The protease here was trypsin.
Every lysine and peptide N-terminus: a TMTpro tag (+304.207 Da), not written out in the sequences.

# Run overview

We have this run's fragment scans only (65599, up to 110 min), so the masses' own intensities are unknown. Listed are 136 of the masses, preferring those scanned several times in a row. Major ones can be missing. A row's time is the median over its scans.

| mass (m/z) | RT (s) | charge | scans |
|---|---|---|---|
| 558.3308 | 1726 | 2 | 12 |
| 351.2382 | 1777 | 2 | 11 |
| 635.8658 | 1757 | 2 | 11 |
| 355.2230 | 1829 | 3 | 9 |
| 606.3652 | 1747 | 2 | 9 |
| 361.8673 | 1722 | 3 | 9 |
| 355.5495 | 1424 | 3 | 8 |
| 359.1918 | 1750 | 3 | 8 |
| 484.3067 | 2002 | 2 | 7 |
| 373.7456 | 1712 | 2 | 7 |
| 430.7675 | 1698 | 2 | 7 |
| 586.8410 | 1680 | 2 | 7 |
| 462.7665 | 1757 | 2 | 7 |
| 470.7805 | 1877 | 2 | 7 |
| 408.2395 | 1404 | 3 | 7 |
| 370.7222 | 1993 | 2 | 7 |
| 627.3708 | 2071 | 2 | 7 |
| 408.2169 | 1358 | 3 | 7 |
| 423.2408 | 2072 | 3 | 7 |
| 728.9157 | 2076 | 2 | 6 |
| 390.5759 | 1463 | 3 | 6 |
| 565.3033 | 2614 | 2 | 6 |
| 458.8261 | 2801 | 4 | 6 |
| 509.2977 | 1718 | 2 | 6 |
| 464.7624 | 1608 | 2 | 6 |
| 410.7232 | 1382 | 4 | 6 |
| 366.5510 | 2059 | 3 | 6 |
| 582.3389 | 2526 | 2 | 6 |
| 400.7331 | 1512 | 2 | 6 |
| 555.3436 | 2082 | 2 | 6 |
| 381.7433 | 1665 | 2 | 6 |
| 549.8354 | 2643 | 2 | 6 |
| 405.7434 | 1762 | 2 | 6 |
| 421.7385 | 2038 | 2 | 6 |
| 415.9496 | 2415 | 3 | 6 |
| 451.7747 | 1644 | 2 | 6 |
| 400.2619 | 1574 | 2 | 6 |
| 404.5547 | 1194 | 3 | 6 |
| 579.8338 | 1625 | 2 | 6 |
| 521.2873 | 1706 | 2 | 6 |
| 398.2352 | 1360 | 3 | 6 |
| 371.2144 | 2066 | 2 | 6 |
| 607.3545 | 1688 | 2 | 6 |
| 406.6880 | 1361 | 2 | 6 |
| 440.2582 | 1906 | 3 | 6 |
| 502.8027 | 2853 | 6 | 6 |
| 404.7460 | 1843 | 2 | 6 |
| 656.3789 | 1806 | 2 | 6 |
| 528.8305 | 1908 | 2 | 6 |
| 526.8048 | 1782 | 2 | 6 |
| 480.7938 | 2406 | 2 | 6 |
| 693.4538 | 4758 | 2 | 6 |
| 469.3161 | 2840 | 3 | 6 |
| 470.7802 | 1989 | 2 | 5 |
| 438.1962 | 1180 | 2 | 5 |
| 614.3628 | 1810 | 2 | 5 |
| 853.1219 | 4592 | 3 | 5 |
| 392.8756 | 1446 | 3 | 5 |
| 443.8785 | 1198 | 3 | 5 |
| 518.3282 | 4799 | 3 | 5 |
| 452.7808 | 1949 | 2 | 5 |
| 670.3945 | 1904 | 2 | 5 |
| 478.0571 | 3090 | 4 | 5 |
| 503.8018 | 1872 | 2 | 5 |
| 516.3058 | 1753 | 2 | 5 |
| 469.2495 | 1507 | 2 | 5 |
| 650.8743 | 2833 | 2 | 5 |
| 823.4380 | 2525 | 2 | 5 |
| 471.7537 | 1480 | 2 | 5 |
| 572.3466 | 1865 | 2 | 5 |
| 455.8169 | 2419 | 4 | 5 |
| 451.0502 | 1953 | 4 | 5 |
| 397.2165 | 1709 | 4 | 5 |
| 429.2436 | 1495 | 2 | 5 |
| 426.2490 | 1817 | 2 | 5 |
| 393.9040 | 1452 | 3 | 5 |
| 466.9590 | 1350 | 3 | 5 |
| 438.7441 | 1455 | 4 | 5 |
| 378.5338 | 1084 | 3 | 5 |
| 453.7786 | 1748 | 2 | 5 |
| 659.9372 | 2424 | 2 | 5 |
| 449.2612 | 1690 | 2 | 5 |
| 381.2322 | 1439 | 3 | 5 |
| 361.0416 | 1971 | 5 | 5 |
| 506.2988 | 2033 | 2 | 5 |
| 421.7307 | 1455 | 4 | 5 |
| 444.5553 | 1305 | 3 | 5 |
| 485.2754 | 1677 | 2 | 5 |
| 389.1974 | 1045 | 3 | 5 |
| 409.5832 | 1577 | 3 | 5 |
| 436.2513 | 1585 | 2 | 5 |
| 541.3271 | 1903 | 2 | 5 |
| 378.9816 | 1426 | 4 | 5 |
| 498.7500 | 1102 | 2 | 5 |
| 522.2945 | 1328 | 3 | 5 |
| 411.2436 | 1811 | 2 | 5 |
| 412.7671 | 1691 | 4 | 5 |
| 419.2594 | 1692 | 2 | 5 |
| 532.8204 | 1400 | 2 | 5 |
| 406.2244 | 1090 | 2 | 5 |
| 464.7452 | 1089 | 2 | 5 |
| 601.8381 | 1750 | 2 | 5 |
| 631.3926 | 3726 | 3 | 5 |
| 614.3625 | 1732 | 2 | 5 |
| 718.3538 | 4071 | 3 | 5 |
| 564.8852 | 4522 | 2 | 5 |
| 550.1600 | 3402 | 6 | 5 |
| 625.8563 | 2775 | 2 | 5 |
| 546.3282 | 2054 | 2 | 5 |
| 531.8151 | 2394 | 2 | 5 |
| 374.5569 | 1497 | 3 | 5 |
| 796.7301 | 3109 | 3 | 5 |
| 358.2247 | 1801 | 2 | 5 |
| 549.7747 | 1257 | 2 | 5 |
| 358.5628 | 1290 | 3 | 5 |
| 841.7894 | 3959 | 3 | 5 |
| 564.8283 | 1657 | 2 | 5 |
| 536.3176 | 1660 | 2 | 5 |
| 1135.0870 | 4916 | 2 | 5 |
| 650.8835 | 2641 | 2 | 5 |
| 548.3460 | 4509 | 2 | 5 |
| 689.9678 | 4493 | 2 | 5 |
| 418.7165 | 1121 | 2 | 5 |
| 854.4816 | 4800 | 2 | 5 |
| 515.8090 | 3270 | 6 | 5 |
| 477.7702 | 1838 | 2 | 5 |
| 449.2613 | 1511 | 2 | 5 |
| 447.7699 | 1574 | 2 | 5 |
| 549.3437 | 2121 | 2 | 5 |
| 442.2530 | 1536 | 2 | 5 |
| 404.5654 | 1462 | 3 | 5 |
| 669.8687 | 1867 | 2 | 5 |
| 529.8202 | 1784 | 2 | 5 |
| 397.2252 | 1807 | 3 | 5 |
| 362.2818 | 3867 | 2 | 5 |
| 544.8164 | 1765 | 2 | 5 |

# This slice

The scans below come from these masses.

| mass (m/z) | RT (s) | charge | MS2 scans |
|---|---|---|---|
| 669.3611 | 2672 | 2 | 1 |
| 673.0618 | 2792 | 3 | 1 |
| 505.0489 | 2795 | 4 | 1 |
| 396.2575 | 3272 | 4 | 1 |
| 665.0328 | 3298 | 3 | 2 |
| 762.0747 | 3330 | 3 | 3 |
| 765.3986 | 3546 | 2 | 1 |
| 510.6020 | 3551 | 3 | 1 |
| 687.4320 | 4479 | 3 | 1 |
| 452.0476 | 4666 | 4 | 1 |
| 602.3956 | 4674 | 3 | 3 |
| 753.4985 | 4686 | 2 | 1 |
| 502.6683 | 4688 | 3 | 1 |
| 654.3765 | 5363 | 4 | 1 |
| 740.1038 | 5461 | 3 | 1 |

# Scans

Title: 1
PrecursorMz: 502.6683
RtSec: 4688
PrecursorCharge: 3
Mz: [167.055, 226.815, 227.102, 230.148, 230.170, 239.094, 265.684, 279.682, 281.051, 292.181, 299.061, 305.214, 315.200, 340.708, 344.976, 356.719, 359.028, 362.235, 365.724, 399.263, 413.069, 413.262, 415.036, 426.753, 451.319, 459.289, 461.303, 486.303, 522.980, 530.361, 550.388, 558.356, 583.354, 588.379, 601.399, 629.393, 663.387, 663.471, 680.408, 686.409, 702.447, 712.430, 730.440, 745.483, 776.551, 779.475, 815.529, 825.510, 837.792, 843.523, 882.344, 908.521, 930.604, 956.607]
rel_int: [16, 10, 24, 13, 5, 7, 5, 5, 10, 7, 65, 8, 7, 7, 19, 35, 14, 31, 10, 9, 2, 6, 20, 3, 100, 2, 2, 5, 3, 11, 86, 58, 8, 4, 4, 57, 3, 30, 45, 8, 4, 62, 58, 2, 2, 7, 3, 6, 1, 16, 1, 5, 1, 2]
What it could be:
- GPVATLLVK - very high
Assigned peaks:
  451.319 y1
  550.388 y2
  712.430 b5-H2O
  730.440 b5
  558.356 b3
  629.393 b4
  362.235 b1
  663.471 y3
  843.523 b6
  530.361 a3
  399.263 int ATLL
  305.214 cleaved tag
  825.510 b6-H2O
  702.447 a5
  601.399 a4
  815.529 a6
  459.289 b2
  776.551 y4
  956.607 b7

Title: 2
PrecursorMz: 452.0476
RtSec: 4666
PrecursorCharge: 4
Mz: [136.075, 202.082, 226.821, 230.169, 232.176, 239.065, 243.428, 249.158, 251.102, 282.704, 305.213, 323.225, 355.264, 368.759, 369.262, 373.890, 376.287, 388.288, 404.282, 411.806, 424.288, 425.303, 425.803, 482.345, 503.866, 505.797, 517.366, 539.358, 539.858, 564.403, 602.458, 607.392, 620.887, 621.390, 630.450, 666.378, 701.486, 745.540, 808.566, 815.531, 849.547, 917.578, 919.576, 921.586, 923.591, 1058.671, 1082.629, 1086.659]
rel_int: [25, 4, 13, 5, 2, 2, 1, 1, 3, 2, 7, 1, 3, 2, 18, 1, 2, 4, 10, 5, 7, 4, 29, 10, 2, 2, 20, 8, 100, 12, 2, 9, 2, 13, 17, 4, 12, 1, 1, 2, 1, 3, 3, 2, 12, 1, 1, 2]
What it could be:
- KIIDYIK - moderate
- KLLDYLK - very low
The I/L forms fit the peaks equally well.
Assigned peaks (best match):
  539.858 b4++
  425.803 b2++
  136.075 immonium Y
  369.262 b1++
  621.390 b5++
  564.403 y2
  482.345 b3++
  305.213 cleaved tag
  282.704 y2++

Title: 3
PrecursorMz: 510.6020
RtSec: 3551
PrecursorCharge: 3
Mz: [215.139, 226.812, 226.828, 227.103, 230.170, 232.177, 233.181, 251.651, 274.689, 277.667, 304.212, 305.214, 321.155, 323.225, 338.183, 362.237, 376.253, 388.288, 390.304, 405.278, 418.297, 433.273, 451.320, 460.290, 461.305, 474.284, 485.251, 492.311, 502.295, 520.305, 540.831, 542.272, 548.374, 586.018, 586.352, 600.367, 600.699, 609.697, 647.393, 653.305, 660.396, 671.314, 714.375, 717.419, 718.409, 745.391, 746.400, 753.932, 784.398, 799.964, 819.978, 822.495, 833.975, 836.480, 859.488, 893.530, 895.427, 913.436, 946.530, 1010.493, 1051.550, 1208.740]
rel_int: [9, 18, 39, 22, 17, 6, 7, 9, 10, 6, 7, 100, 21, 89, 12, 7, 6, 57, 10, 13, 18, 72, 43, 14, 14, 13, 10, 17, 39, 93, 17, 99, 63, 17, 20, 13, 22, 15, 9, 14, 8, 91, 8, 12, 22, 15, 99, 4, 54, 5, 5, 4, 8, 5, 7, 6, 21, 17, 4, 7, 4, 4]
What it could be:
- QSPEIEGFYR - very high
Assigned peaks:
  305.214 cleaved tag
  746.400 b4
  542.272 y4
  520.305 b2
  671.314 y5
  433.273 b1
  784.398 y6
  502.295 b2-H2O
  227.103 int PE
  718.409 a4
  895.427 y7-H2O
  321.155 y2-NH3
  913.436 y7
  492.311 a2
  653.305 y5-H2O
  405.278 a1
  338.183 y2
  485.251 y3
  1010.493 y8
  859.488 b5

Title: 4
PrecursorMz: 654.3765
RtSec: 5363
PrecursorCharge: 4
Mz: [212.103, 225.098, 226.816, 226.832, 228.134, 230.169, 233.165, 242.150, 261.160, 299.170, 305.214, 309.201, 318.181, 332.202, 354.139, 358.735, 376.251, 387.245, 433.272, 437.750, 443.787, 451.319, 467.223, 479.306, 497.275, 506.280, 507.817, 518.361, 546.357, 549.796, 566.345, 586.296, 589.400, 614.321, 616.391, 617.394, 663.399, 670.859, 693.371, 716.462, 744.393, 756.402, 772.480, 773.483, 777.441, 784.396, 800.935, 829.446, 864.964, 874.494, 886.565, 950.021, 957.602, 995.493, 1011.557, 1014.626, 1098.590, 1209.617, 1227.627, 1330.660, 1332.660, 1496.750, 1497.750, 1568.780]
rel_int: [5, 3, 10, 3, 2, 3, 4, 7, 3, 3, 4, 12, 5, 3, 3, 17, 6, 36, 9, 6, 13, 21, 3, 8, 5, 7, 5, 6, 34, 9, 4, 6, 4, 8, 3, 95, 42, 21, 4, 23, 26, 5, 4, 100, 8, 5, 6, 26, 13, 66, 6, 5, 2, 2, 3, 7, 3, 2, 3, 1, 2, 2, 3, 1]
What it could be:
- AGLAVGLAGLFIESHPNPDK - very high
Assigned peaks:
  773.483 b6
  617.394 b4
  874.494 y5
  663.399 y3
  546.357 b3
  744.393 y10++
  829.446 y12++
  716.462 b5
  451.319 y1
  670.859 y9++
  864.964 y13++
  549.796 y7++
  433.272 b2
  614.321 y8++
  777.441 y4
  506.280 y6++
  242.150 int GLA
  1014.626 b9
  437.750 y5++
  518.361 a3
  376.251 b1
  800.935 y11++
  886.565 b7
  318.181 int GLF
  950.021 y15++
  212.103 int PN
  497.275 y6-H2O++
  233.165 int LF-CO
  566.345 y2
  305.214 cleaved tag
  589.400 a4
  299.170 int GLAG
  225.098 int SH
  332.202 y3++
  467.223 int IESH
  261.160 int LF
  1098.590 y7
  354.139 int ESH
  1011.557 y6
  1227.627 y8
  957.602 b8
  228.134 int AVG
  1209.617 y8-H2O

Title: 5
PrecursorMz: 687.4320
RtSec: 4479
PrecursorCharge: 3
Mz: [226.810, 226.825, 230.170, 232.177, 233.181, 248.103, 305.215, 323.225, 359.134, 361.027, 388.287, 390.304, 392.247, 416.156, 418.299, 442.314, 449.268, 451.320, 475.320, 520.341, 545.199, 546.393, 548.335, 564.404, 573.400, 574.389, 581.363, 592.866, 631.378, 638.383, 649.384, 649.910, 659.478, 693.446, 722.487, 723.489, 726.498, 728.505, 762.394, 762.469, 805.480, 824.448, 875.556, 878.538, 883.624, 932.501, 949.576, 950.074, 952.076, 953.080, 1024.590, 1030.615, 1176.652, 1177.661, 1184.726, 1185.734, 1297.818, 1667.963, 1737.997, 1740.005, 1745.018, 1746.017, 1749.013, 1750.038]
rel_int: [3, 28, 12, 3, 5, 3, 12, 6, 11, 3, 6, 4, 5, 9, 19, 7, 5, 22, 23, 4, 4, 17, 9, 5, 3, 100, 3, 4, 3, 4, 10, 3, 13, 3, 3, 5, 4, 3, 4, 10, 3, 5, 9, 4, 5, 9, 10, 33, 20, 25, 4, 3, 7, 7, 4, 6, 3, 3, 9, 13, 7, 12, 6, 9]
What it could be:
- SGVTLLWDKK selected as M+1 - very high
Assigned peaks:
  451.320 y1
  305.215 cleaved tag
  649.384 b4
  762.469 b5
  875.556 b6
  548.335 b3
  442.314 y2++
  1177.661 b8 isotope
  1176.652 b8
  1185.734 y4 isotope
  392.247 b1
  449.268 b2
  883.624 y2
  1184.726 y4
  592.866 y4++
  520.341 a3
  631.378 b4-H2O
  1297.818 y5

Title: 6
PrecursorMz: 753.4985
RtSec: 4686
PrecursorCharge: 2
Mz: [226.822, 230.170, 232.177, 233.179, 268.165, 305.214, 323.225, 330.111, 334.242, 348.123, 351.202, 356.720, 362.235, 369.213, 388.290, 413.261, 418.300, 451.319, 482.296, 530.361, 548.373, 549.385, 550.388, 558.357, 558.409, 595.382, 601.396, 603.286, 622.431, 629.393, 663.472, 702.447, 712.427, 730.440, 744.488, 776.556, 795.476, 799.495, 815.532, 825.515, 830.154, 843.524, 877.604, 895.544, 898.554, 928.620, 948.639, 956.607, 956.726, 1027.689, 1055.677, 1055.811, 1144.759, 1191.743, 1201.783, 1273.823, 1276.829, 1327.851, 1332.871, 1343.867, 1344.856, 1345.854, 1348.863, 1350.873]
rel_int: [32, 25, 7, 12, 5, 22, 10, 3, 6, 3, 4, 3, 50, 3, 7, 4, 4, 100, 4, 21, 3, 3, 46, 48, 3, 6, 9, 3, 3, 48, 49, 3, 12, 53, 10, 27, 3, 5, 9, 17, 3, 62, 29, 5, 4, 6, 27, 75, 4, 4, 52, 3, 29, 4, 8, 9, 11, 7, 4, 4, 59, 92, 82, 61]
Same neutral mass as scan 1, at another charge and at about the same time. The peaks in common include that scan's b4, b5, b6, b7, y1, y2, y3 and y4.
What it could be:
- GPVATLLVK - very high
Assigned peaks:
  451.319 y1
  956.607 b7
  843.524 b6
  730.440 b5
  1055.677 b8
  362.235 b1
  663.472 y3
  558.357 b3
  629.393 b4
  550.388 y2
  877.604 y5
  1144.759 y8
  776.556 y4
  948.639 y6
  305.214 cleaved tag
  530.361 a3
  825.515 b6-H2O
  712.427 b5-H2O
  744.488 p-H2O++
  601.396 a4
  815.532 a6
  595.382 int PVATLL
  334.242 a1
  268.165 int PVA
  482.296 int PVATL
  369.213 int PVAT
  702.447 a5

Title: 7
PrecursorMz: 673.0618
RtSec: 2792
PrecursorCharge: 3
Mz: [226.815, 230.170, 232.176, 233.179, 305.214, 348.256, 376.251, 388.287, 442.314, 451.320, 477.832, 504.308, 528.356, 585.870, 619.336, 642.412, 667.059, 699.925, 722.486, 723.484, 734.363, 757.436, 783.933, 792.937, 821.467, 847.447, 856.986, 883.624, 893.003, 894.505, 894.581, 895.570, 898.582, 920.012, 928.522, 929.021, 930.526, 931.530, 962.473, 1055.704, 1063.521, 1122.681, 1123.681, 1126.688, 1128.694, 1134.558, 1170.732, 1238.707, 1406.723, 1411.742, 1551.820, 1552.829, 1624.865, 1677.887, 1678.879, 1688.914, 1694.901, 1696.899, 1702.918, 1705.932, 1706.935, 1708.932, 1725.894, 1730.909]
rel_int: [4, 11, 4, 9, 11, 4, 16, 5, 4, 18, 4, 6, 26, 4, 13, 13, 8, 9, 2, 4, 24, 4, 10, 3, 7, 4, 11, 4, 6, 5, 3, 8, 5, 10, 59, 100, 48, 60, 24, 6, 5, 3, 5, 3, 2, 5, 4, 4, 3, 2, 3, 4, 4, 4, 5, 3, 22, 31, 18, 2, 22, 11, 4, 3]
What it could be:
- AQDDLDTAKK - very high
Assigned peaks:
  528.356 y4++
  962.473 b6
  734.363 b4
  451.320 y1
  376.251 b1
  619.336 b3
  642.412 y6++
  305.214 cleaved tag
  783.933 b9++
  699.925 y7++
  667.059 p-H2O+++
  821.467 y9++
  504.308 b2
  1055.704 y4
  1063.521 b7
  1134.558 b8
  847.447 b5
  1170.732 y5
  442.314 y2++
  585.870 y5++
  348.256 a1
  883.624 y2
  477.832 y3++
  757.436 y8++

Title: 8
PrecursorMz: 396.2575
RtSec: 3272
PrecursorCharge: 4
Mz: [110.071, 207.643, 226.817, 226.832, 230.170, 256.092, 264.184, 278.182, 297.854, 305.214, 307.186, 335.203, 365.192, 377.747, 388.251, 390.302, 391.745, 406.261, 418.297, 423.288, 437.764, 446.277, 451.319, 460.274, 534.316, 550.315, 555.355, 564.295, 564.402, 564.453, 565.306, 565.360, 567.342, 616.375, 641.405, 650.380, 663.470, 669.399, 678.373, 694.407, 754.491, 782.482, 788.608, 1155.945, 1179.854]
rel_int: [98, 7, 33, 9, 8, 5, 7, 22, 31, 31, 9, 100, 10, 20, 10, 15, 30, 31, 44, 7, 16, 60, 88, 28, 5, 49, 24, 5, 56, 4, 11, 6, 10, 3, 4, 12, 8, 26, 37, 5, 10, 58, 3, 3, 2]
What it could be:
- LHNLHVLK - very high
Assigned peaks:
  335.203 b3++
  110.071 immonium H
  451.319 y1
  782.482 b4
  564.402 y2
  418.297 b1
  305.214 cleaved tag
  391.745 b4++
  460.274 b5++
  669.399 b3
  555.355 b2
  278.182 b2++
  390.302 a1
  754.491 a4
  365.192 int HNL
  307.186 b5+++
  663.470 y3
  641.405 a3

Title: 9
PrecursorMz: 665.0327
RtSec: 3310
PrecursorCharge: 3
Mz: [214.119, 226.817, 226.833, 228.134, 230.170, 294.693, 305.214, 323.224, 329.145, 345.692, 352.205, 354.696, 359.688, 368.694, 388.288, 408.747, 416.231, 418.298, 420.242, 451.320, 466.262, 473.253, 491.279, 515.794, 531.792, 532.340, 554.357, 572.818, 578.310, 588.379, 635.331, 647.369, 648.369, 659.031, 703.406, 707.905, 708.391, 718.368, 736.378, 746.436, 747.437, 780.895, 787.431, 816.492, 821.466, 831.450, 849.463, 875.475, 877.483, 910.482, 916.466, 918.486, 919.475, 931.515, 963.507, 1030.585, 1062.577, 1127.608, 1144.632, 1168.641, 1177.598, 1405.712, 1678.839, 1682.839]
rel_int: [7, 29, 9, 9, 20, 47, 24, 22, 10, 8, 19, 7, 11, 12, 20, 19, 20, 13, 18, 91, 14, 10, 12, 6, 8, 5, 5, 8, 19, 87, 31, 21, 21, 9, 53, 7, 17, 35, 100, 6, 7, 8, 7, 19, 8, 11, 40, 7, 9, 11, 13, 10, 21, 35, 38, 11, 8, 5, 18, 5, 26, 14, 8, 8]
What it could be:
- DASGTINVDIDHK - very high
Assigned peaks:
  736.378 b5
  451.320 y1
  588.379 y2
  703.406 y3
  294.693 y2++
  849.463 b6
  963.507 b7
  718.368 b5-H2O
  931.515 y5
  635.331 b4
  1177.598 b9
  305.214 cleaved tag
  352.205 y3++
  408.747 y4++
  578.310 b3
  816.492 y4
  1144.632 y7
  420.242 b1
  708.391 y10++
  466.262 y5++
  1405.712 b11
  491.279 b2
  1030.585 y6
  831.450 b6-H2O
  329.145 int NVD
  659.031 p-H2O+++
  228.134 int IN
  572.818 y7++
  821.466 a6
  1062.577 b8
  787.431 y12++
  214.119 int NV
  515.794 y6++
  1127.608 y7-NH3

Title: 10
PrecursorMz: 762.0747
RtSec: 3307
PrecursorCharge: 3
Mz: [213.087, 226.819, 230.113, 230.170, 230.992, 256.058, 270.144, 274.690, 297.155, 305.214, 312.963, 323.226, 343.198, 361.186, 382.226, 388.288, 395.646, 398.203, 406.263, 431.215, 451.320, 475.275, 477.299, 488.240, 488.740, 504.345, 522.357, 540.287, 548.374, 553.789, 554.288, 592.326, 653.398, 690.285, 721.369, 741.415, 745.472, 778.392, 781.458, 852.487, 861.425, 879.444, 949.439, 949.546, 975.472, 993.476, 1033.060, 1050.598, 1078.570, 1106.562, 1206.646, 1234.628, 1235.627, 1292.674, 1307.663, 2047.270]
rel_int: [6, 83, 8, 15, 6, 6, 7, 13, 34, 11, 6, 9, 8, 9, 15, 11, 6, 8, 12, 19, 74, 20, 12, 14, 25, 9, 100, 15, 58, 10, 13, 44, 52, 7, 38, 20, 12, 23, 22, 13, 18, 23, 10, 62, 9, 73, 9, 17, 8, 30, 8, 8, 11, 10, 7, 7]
What it could be:
- TADQ(deam)GTNIQTPAQMAK - very high
Assigned peaks:
  522.357 y2
  451.320 y1
  993.476 b7
  949.546 y6
  653.398 y3
  592.326 b3
  721.369 b4
  297.155 int PAQ
  1106.562 b8
  778.392 b5
  879.444 b6
  781.458 y4
  475.275 y6++
  861.425 b6-H2O
  1050.598 y7
  852.487 y5
  477.299 b2
  406.263 b1
  1235.627 b9 isotope
  305.214 cleaved tag
  504.345 y2-H2O
  975.472 b7-H2O
  343.198 int IQT
  1234.628 b9
  1078.570 a8
  230.113 int QT
  398.203 int QTPA
  270.144 int TPA

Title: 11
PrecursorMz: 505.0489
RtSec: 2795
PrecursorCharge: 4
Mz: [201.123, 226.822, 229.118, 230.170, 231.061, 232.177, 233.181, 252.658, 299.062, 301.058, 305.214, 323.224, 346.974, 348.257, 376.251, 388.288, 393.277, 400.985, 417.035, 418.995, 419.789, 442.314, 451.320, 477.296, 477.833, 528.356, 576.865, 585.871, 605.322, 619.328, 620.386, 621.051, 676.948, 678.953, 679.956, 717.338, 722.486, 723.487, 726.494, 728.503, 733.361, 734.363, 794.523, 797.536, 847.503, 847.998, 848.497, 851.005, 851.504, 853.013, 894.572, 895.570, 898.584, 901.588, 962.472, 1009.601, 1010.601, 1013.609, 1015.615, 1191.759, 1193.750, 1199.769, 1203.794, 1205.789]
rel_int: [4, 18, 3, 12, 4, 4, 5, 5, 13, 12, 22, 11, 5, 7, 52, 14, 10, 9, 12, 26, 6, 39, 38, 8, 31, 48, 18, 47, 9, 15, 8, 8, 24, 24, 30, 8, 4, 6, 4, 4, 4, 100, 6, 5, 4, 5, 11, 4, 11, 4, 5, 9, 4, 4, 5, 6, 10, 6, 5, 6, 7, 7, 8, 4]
Same neutral mass as scan 7, in a different charge state and at about the same time. Shared peaks include scan 7's b1, b4, b6, y1, y2++, y3++, y4++ and y5++.
What it could be:
- AQDDLDTAKK - very high
Assigned peaks:
  734.363 b4
  376.251 b1
  528.356 y4++
  585.871 y5++
  442.314 y2++
  451.320 y1
  477.833 y3++
  305.214 cleaved tag
  576.865 y5-H2O++
  717.338 b4-NH3
  348.257 a1
  962.472 b6
  231.061 int DD
  201.123 int DL-CO
  229.118 int DL

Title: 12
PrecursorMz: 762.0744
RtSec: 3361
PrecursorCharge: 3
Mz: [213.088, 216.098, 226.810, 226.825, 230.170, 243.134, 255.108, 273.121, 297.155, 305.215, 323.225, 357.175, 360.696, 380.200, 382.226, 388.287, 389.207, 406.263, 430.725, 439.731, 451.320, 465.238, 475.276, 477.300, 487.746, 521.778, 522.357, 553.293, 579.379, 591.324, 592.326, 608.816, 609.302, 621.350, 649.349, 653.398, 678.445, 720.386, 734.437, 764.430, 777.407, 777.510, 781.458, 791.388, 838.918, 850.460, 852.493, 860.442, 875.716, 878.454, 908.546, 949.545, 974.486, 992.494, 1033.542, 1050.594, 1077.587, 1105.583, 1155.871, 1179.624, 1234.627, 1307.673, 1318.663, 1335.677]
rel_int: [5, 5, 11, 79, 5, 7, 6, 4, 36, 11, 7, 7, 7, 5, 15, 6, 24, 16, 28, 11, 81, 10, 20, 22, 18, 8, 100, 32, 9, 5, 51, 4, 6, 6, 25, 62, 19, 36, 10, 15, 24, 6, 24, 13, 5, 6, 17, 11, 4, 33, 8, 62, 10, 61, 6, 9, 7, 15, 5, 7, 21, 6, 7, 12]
The same precursor as scan 10. A modification may sit on another residue here, which would move the fragments between the two sites. The peaks in common include that scan's y1, y2, y3, y4, y5, y6, y6++ and y7.
What it could be:
- TADQGTNIQ(deam)TPAQMAK - very high
Assigned peaks:
  522.357 y2
  451.320 y1
  949.545 y6
  653.398 y3
  992.494 b7
  592.326 b3
  720.386 b4
  297.155 int PAQ
  878.454 b6
  777.407 b5
  781.458 y4
  477.300 b2
  1234.627 b9
  475.276 y6++
  852.493 y5
  406.263 b1
  1105.583 b8
  764.430 y4-NH3
  1335.677 b10
  860.442 b6-H2O
  305.215 cleaved tag
  974.486 b7-H2O
  1050.594 y7
  357.175 int NIQ(deam)
  243.134 int IQ(deam)
  1077.587 a8
  255.108 int GTN-H2O
  1307.673 a10
  850.460 a6
  216.098 int TN
  273.121 int GTN

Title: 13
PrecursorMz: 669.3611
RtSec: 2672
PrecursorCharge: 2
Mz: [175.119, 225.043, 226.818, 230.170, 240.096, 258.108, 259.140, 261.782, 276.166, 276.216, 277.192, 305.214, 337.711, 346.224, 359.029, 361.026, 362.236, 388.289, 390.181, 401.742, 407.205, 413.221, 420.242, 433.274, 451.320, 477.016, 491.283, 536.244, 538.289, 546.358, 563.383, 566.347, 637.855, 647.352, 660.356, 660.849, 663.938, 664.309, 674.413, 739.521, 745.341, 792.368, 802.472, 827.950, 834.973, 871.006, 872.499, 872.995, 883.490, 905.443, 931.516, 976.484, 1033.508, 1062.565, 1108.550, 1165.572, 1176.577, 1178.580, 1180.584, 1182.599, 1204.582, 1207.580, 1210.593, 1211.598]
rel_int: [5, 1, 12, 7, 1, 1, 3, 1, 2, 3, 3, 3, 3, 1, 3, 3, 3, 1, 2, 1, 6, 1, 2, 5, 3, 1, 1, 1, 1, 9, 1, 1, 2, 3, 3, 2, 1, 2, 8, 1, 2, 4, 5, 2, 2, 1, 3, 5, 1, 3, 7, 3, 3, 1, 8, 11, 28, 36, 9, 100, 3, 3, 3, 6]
What it could be:
- GALQQEMTR - very high
Assigned peaks:
  546.358 b3
  674.413 b4
  931.516 b6
  407.205 y3
  433.274 b2
  802.472 b5
  175.119 y1
  792.368 y6
  660.356 p-H2O++
  259.140 y2-NH3
  305.214 cleaved tag
  976.484 y8
  905.443 y7
  362.236 b1
  276.166 y2
  390.181 y3-NH3
  664.309 y5
  660.849 p-NH3++
  1062.565 b7
  536.244 y4

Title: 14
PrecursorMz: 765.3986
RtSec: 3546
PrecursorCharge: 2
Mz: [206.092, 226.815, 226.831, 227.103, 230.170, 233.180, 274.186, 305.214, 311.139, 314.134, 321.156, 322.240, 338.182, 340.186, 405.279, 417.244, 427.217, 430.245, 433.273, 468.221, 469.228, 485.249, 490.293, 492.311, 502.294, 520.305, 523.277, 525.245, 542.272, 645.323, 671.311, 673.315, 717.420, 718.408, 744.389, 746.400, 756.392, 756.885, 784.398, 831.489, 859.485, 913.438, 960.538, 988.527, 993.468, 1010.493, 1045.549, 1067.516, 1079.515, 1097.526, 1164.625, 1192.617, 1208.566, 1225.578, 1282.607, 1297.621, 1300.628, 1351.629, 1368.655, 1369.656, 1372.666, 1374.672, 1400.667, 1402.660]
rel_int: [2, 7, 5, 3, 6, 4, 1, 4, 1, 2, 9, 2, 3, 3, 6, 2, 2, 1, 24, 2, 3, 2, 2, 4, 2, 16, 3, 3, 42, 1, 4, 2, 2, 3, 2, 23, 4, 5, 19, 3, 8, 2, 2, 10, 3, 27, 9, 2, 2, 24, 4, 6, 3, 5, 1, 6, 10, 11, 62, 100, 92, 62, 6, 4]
Same neutral mass as scan 3, in a different charge state and at about the same time. The peaks in common include that scan's b5, y2, y3, y4, y5, y6, y7 and y8.
What it could be:
- QSPEIEGFYR - very high
Assigned peaks:
  542.272 y4
  1010.493 y8
  1097.526 y9
  433.273 b1
  746.400 b4
  784.398 y6
  520.305 b2
  988.527 b6
  321.156 y2-NH3
  1045.549 b7
  859.485 b5
  1192.617 b8
  405.279 a1
  756.885 p-NH3++
  305.214 cleaved tag
  671.311 y5
  756.392 p-H2O++
  1164.625 a8
  492.311 a2
  338.182 y2
  525.245 y4-NH3
  831.489 a5
  340.186 int PEI
  718.408 a4
  469.228 int PEIE
  993.468 y8-NH3
  1079.515 y9-H2O
  314.134 int SPE
  502.294 b2-H2O
  913.438 y7
  427.217 int SPEI
  485.249 y3
  960.538 a6
  673.315 int PEIEGF
  468.221 y3-NH3

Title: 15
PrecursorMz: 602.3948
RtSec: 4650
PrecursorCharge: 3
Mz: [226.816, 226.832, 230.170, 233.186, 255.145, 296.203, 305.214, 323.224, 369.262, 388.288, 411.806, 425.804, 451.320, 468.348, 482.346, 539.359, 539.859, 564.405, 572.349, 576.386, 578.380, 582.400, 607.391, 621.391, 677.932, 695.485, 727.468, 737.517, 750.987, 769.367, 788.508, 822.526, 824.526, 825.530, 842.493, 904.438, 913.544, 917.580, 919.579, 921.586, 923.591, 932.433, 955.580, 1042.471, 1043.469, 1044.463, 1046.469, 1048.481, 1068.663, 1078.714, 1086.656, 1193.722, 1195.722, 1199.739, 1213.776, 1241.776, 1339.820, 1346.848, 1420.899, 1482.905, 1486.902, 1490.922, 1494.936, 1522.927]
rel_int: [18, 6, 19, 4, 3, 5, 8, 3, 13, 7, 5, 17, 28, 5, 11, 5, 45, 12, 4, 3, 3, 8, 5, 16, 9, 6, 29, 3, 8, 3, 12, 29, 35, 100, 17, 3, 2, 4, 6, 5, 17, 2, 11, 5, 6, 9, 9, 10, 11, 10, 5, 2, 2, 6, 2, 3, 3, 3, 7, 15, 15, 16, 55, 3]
What it could be:
- KIIDYIK - moderate
- KLLDYLK - very low
The I/L forms fit the peaks equally well.
Assigned peaks (best match):
  539.859 b4++
  727.468 y3
  451.320 y1
  842.493 y4
  425.804 b2++
  621.391 b5++
  369.262 b1++
  564.405 y2
  955.580 y5
  1068.663 y6
  482.346 b3++
  1078.714 b4
  677.932 b6++
  305.214 cleaved tag
  1241.776 b5
  737.517 b1
  1213.776 a5

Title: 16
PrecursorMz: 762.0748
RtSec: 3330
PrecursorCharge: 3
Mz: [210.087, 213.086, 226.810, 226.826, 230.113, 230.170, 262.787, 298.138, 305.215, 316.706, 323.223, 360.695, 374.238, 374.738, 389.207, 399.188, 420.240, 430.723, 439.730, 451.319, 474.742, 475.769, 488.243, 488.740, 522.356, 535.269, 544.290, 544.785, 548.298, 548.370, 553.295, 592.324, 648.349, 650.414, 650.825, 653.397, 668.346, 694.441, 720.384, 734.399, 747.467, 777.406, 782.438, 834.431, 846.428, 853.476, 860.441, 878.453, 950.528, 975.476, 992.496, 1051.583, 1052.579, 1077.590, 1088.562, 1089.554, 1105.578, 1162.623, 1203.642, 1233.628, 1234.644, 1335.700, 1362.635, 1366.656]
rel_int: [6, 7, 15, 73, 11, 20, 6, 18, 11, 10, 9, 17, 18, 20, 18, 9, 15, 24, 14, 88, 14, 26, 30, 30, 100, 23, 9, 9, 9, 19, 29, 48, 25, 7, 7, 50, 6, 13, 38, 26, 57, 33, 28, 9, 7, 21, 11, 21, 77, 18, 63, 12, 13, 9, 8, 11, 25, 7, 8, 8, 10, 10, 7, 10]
Same precursor as scan 10 and at about the same time. A modification may sit on another residue here, which would move the fragments between the two sites. Shared peaks include scan 10's b3, y1, y2 and y3.
What it could be:
- TADQGTNIQTPAQ(deam)MAK - very high
Assigned peaks:
  522.356 y2
  451.319 y1
  950.528 y6
  992.496 b7
  653.397 y3
  592.324 b3
  720.384 b4
  777.406 b5
  782.438 y4
  475.769 y6++
  1105.578 b8
  853.476 y5
  878.453 b6
  298.138 int PAQ(deam)
  975.476 b7-NH3
  1052.579 y7 isotope
  1051.583 y7
  860.441 b6-H2O
  230.113 int QT
  305.215 cleaved tag
  1077.590 a8
  399.188 int TPAQ(deam)
  1233.628 b9
  1088.562 b8-NH3

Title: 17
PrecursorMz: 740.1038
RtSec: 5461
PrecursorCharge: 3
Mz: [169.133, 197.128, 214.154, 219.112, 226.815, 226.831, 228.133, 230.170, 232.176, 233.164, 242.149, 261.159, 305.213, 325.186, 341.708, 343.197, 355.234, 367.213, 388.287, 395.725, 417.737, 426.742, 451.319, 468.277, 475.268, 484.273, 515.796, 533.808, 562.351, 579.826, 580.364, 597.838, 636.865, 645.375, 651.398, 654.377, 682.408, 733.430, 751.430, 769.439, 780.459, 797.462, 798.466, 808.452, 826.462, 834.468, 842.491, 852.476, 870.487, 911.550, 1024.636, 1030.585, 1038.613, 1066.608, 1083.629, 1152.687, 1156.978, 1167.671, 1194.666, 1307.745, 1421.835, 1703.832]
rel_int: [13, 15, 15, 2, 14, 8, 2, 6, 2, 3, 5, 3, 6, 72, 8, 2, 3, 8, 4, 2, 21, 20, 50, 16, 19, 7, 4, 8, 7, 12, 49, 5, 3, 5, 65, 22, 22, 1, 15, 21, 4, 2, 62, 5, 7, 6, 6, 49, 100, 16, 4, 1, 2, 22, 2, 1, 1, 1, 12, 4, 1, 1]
What it could be:
- YLTSTPVQLLFAEK - very high
Assigned peaks:
  870.487 b5
  325.186 int PVQ
  651.398 y3
  798.466 y4
  451.319 y1
  852.476 b5-H2O
  580.364 y2
  1066.608 b7
  682.408 b3
  769.439 b4
  911.550 y5
  468.277 b1
  751.430 b4-H2O
  197.128 int PV
  214.154 int QL-CO
  169.133 int PV-CO
  1194.666 b8
  562.351 y2-H2O
  842.491 a5
  305.213 cleaved tag
  242.149 int QL
  1024.636 y6
  780.459 y4-H2O
  1307.745 b9
  233.164 int LF-CO
  355.234 int QLL
  261.159 int LF
  219.112 int FA
  228.133 int VQ
  1038.613 a7
  1152.687 y7

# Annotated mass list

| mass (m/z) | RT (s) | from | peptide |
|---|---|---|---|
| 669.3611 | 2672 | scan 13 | GALQQEMTR |
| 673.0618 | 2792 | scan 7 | AQDDLDTAKK |
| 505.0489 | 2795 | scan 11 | AQDDLDTAKK |
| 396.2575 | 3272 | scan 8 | LHNLHVLK |
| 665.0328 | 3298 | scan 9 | DASGTINVDIDHK |
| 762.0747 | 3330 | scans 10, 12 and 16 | TADQGTNIQ(deam)TPAQMAK |
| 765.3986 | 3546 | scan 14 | QSPEIEGFYR |
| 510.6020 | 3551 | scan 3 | QSPEIEGFYR |
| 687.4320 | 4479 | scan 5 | SGVTLLWDKK selected as M+1 |
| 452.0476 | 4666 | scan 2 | KIIDYIK (I or L uncertain) |
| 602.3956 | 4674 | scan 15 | KIIDYIK (I or L uncertain) |
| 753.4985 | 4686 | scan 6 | GPVATLLVK |
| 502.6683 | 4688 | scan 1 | GPVATLLVK |
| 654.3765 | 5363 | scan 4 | AGLAVGLAGLFIESHPNPDK |
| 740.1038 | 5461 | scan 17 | YLTSTPVQLLFAEK |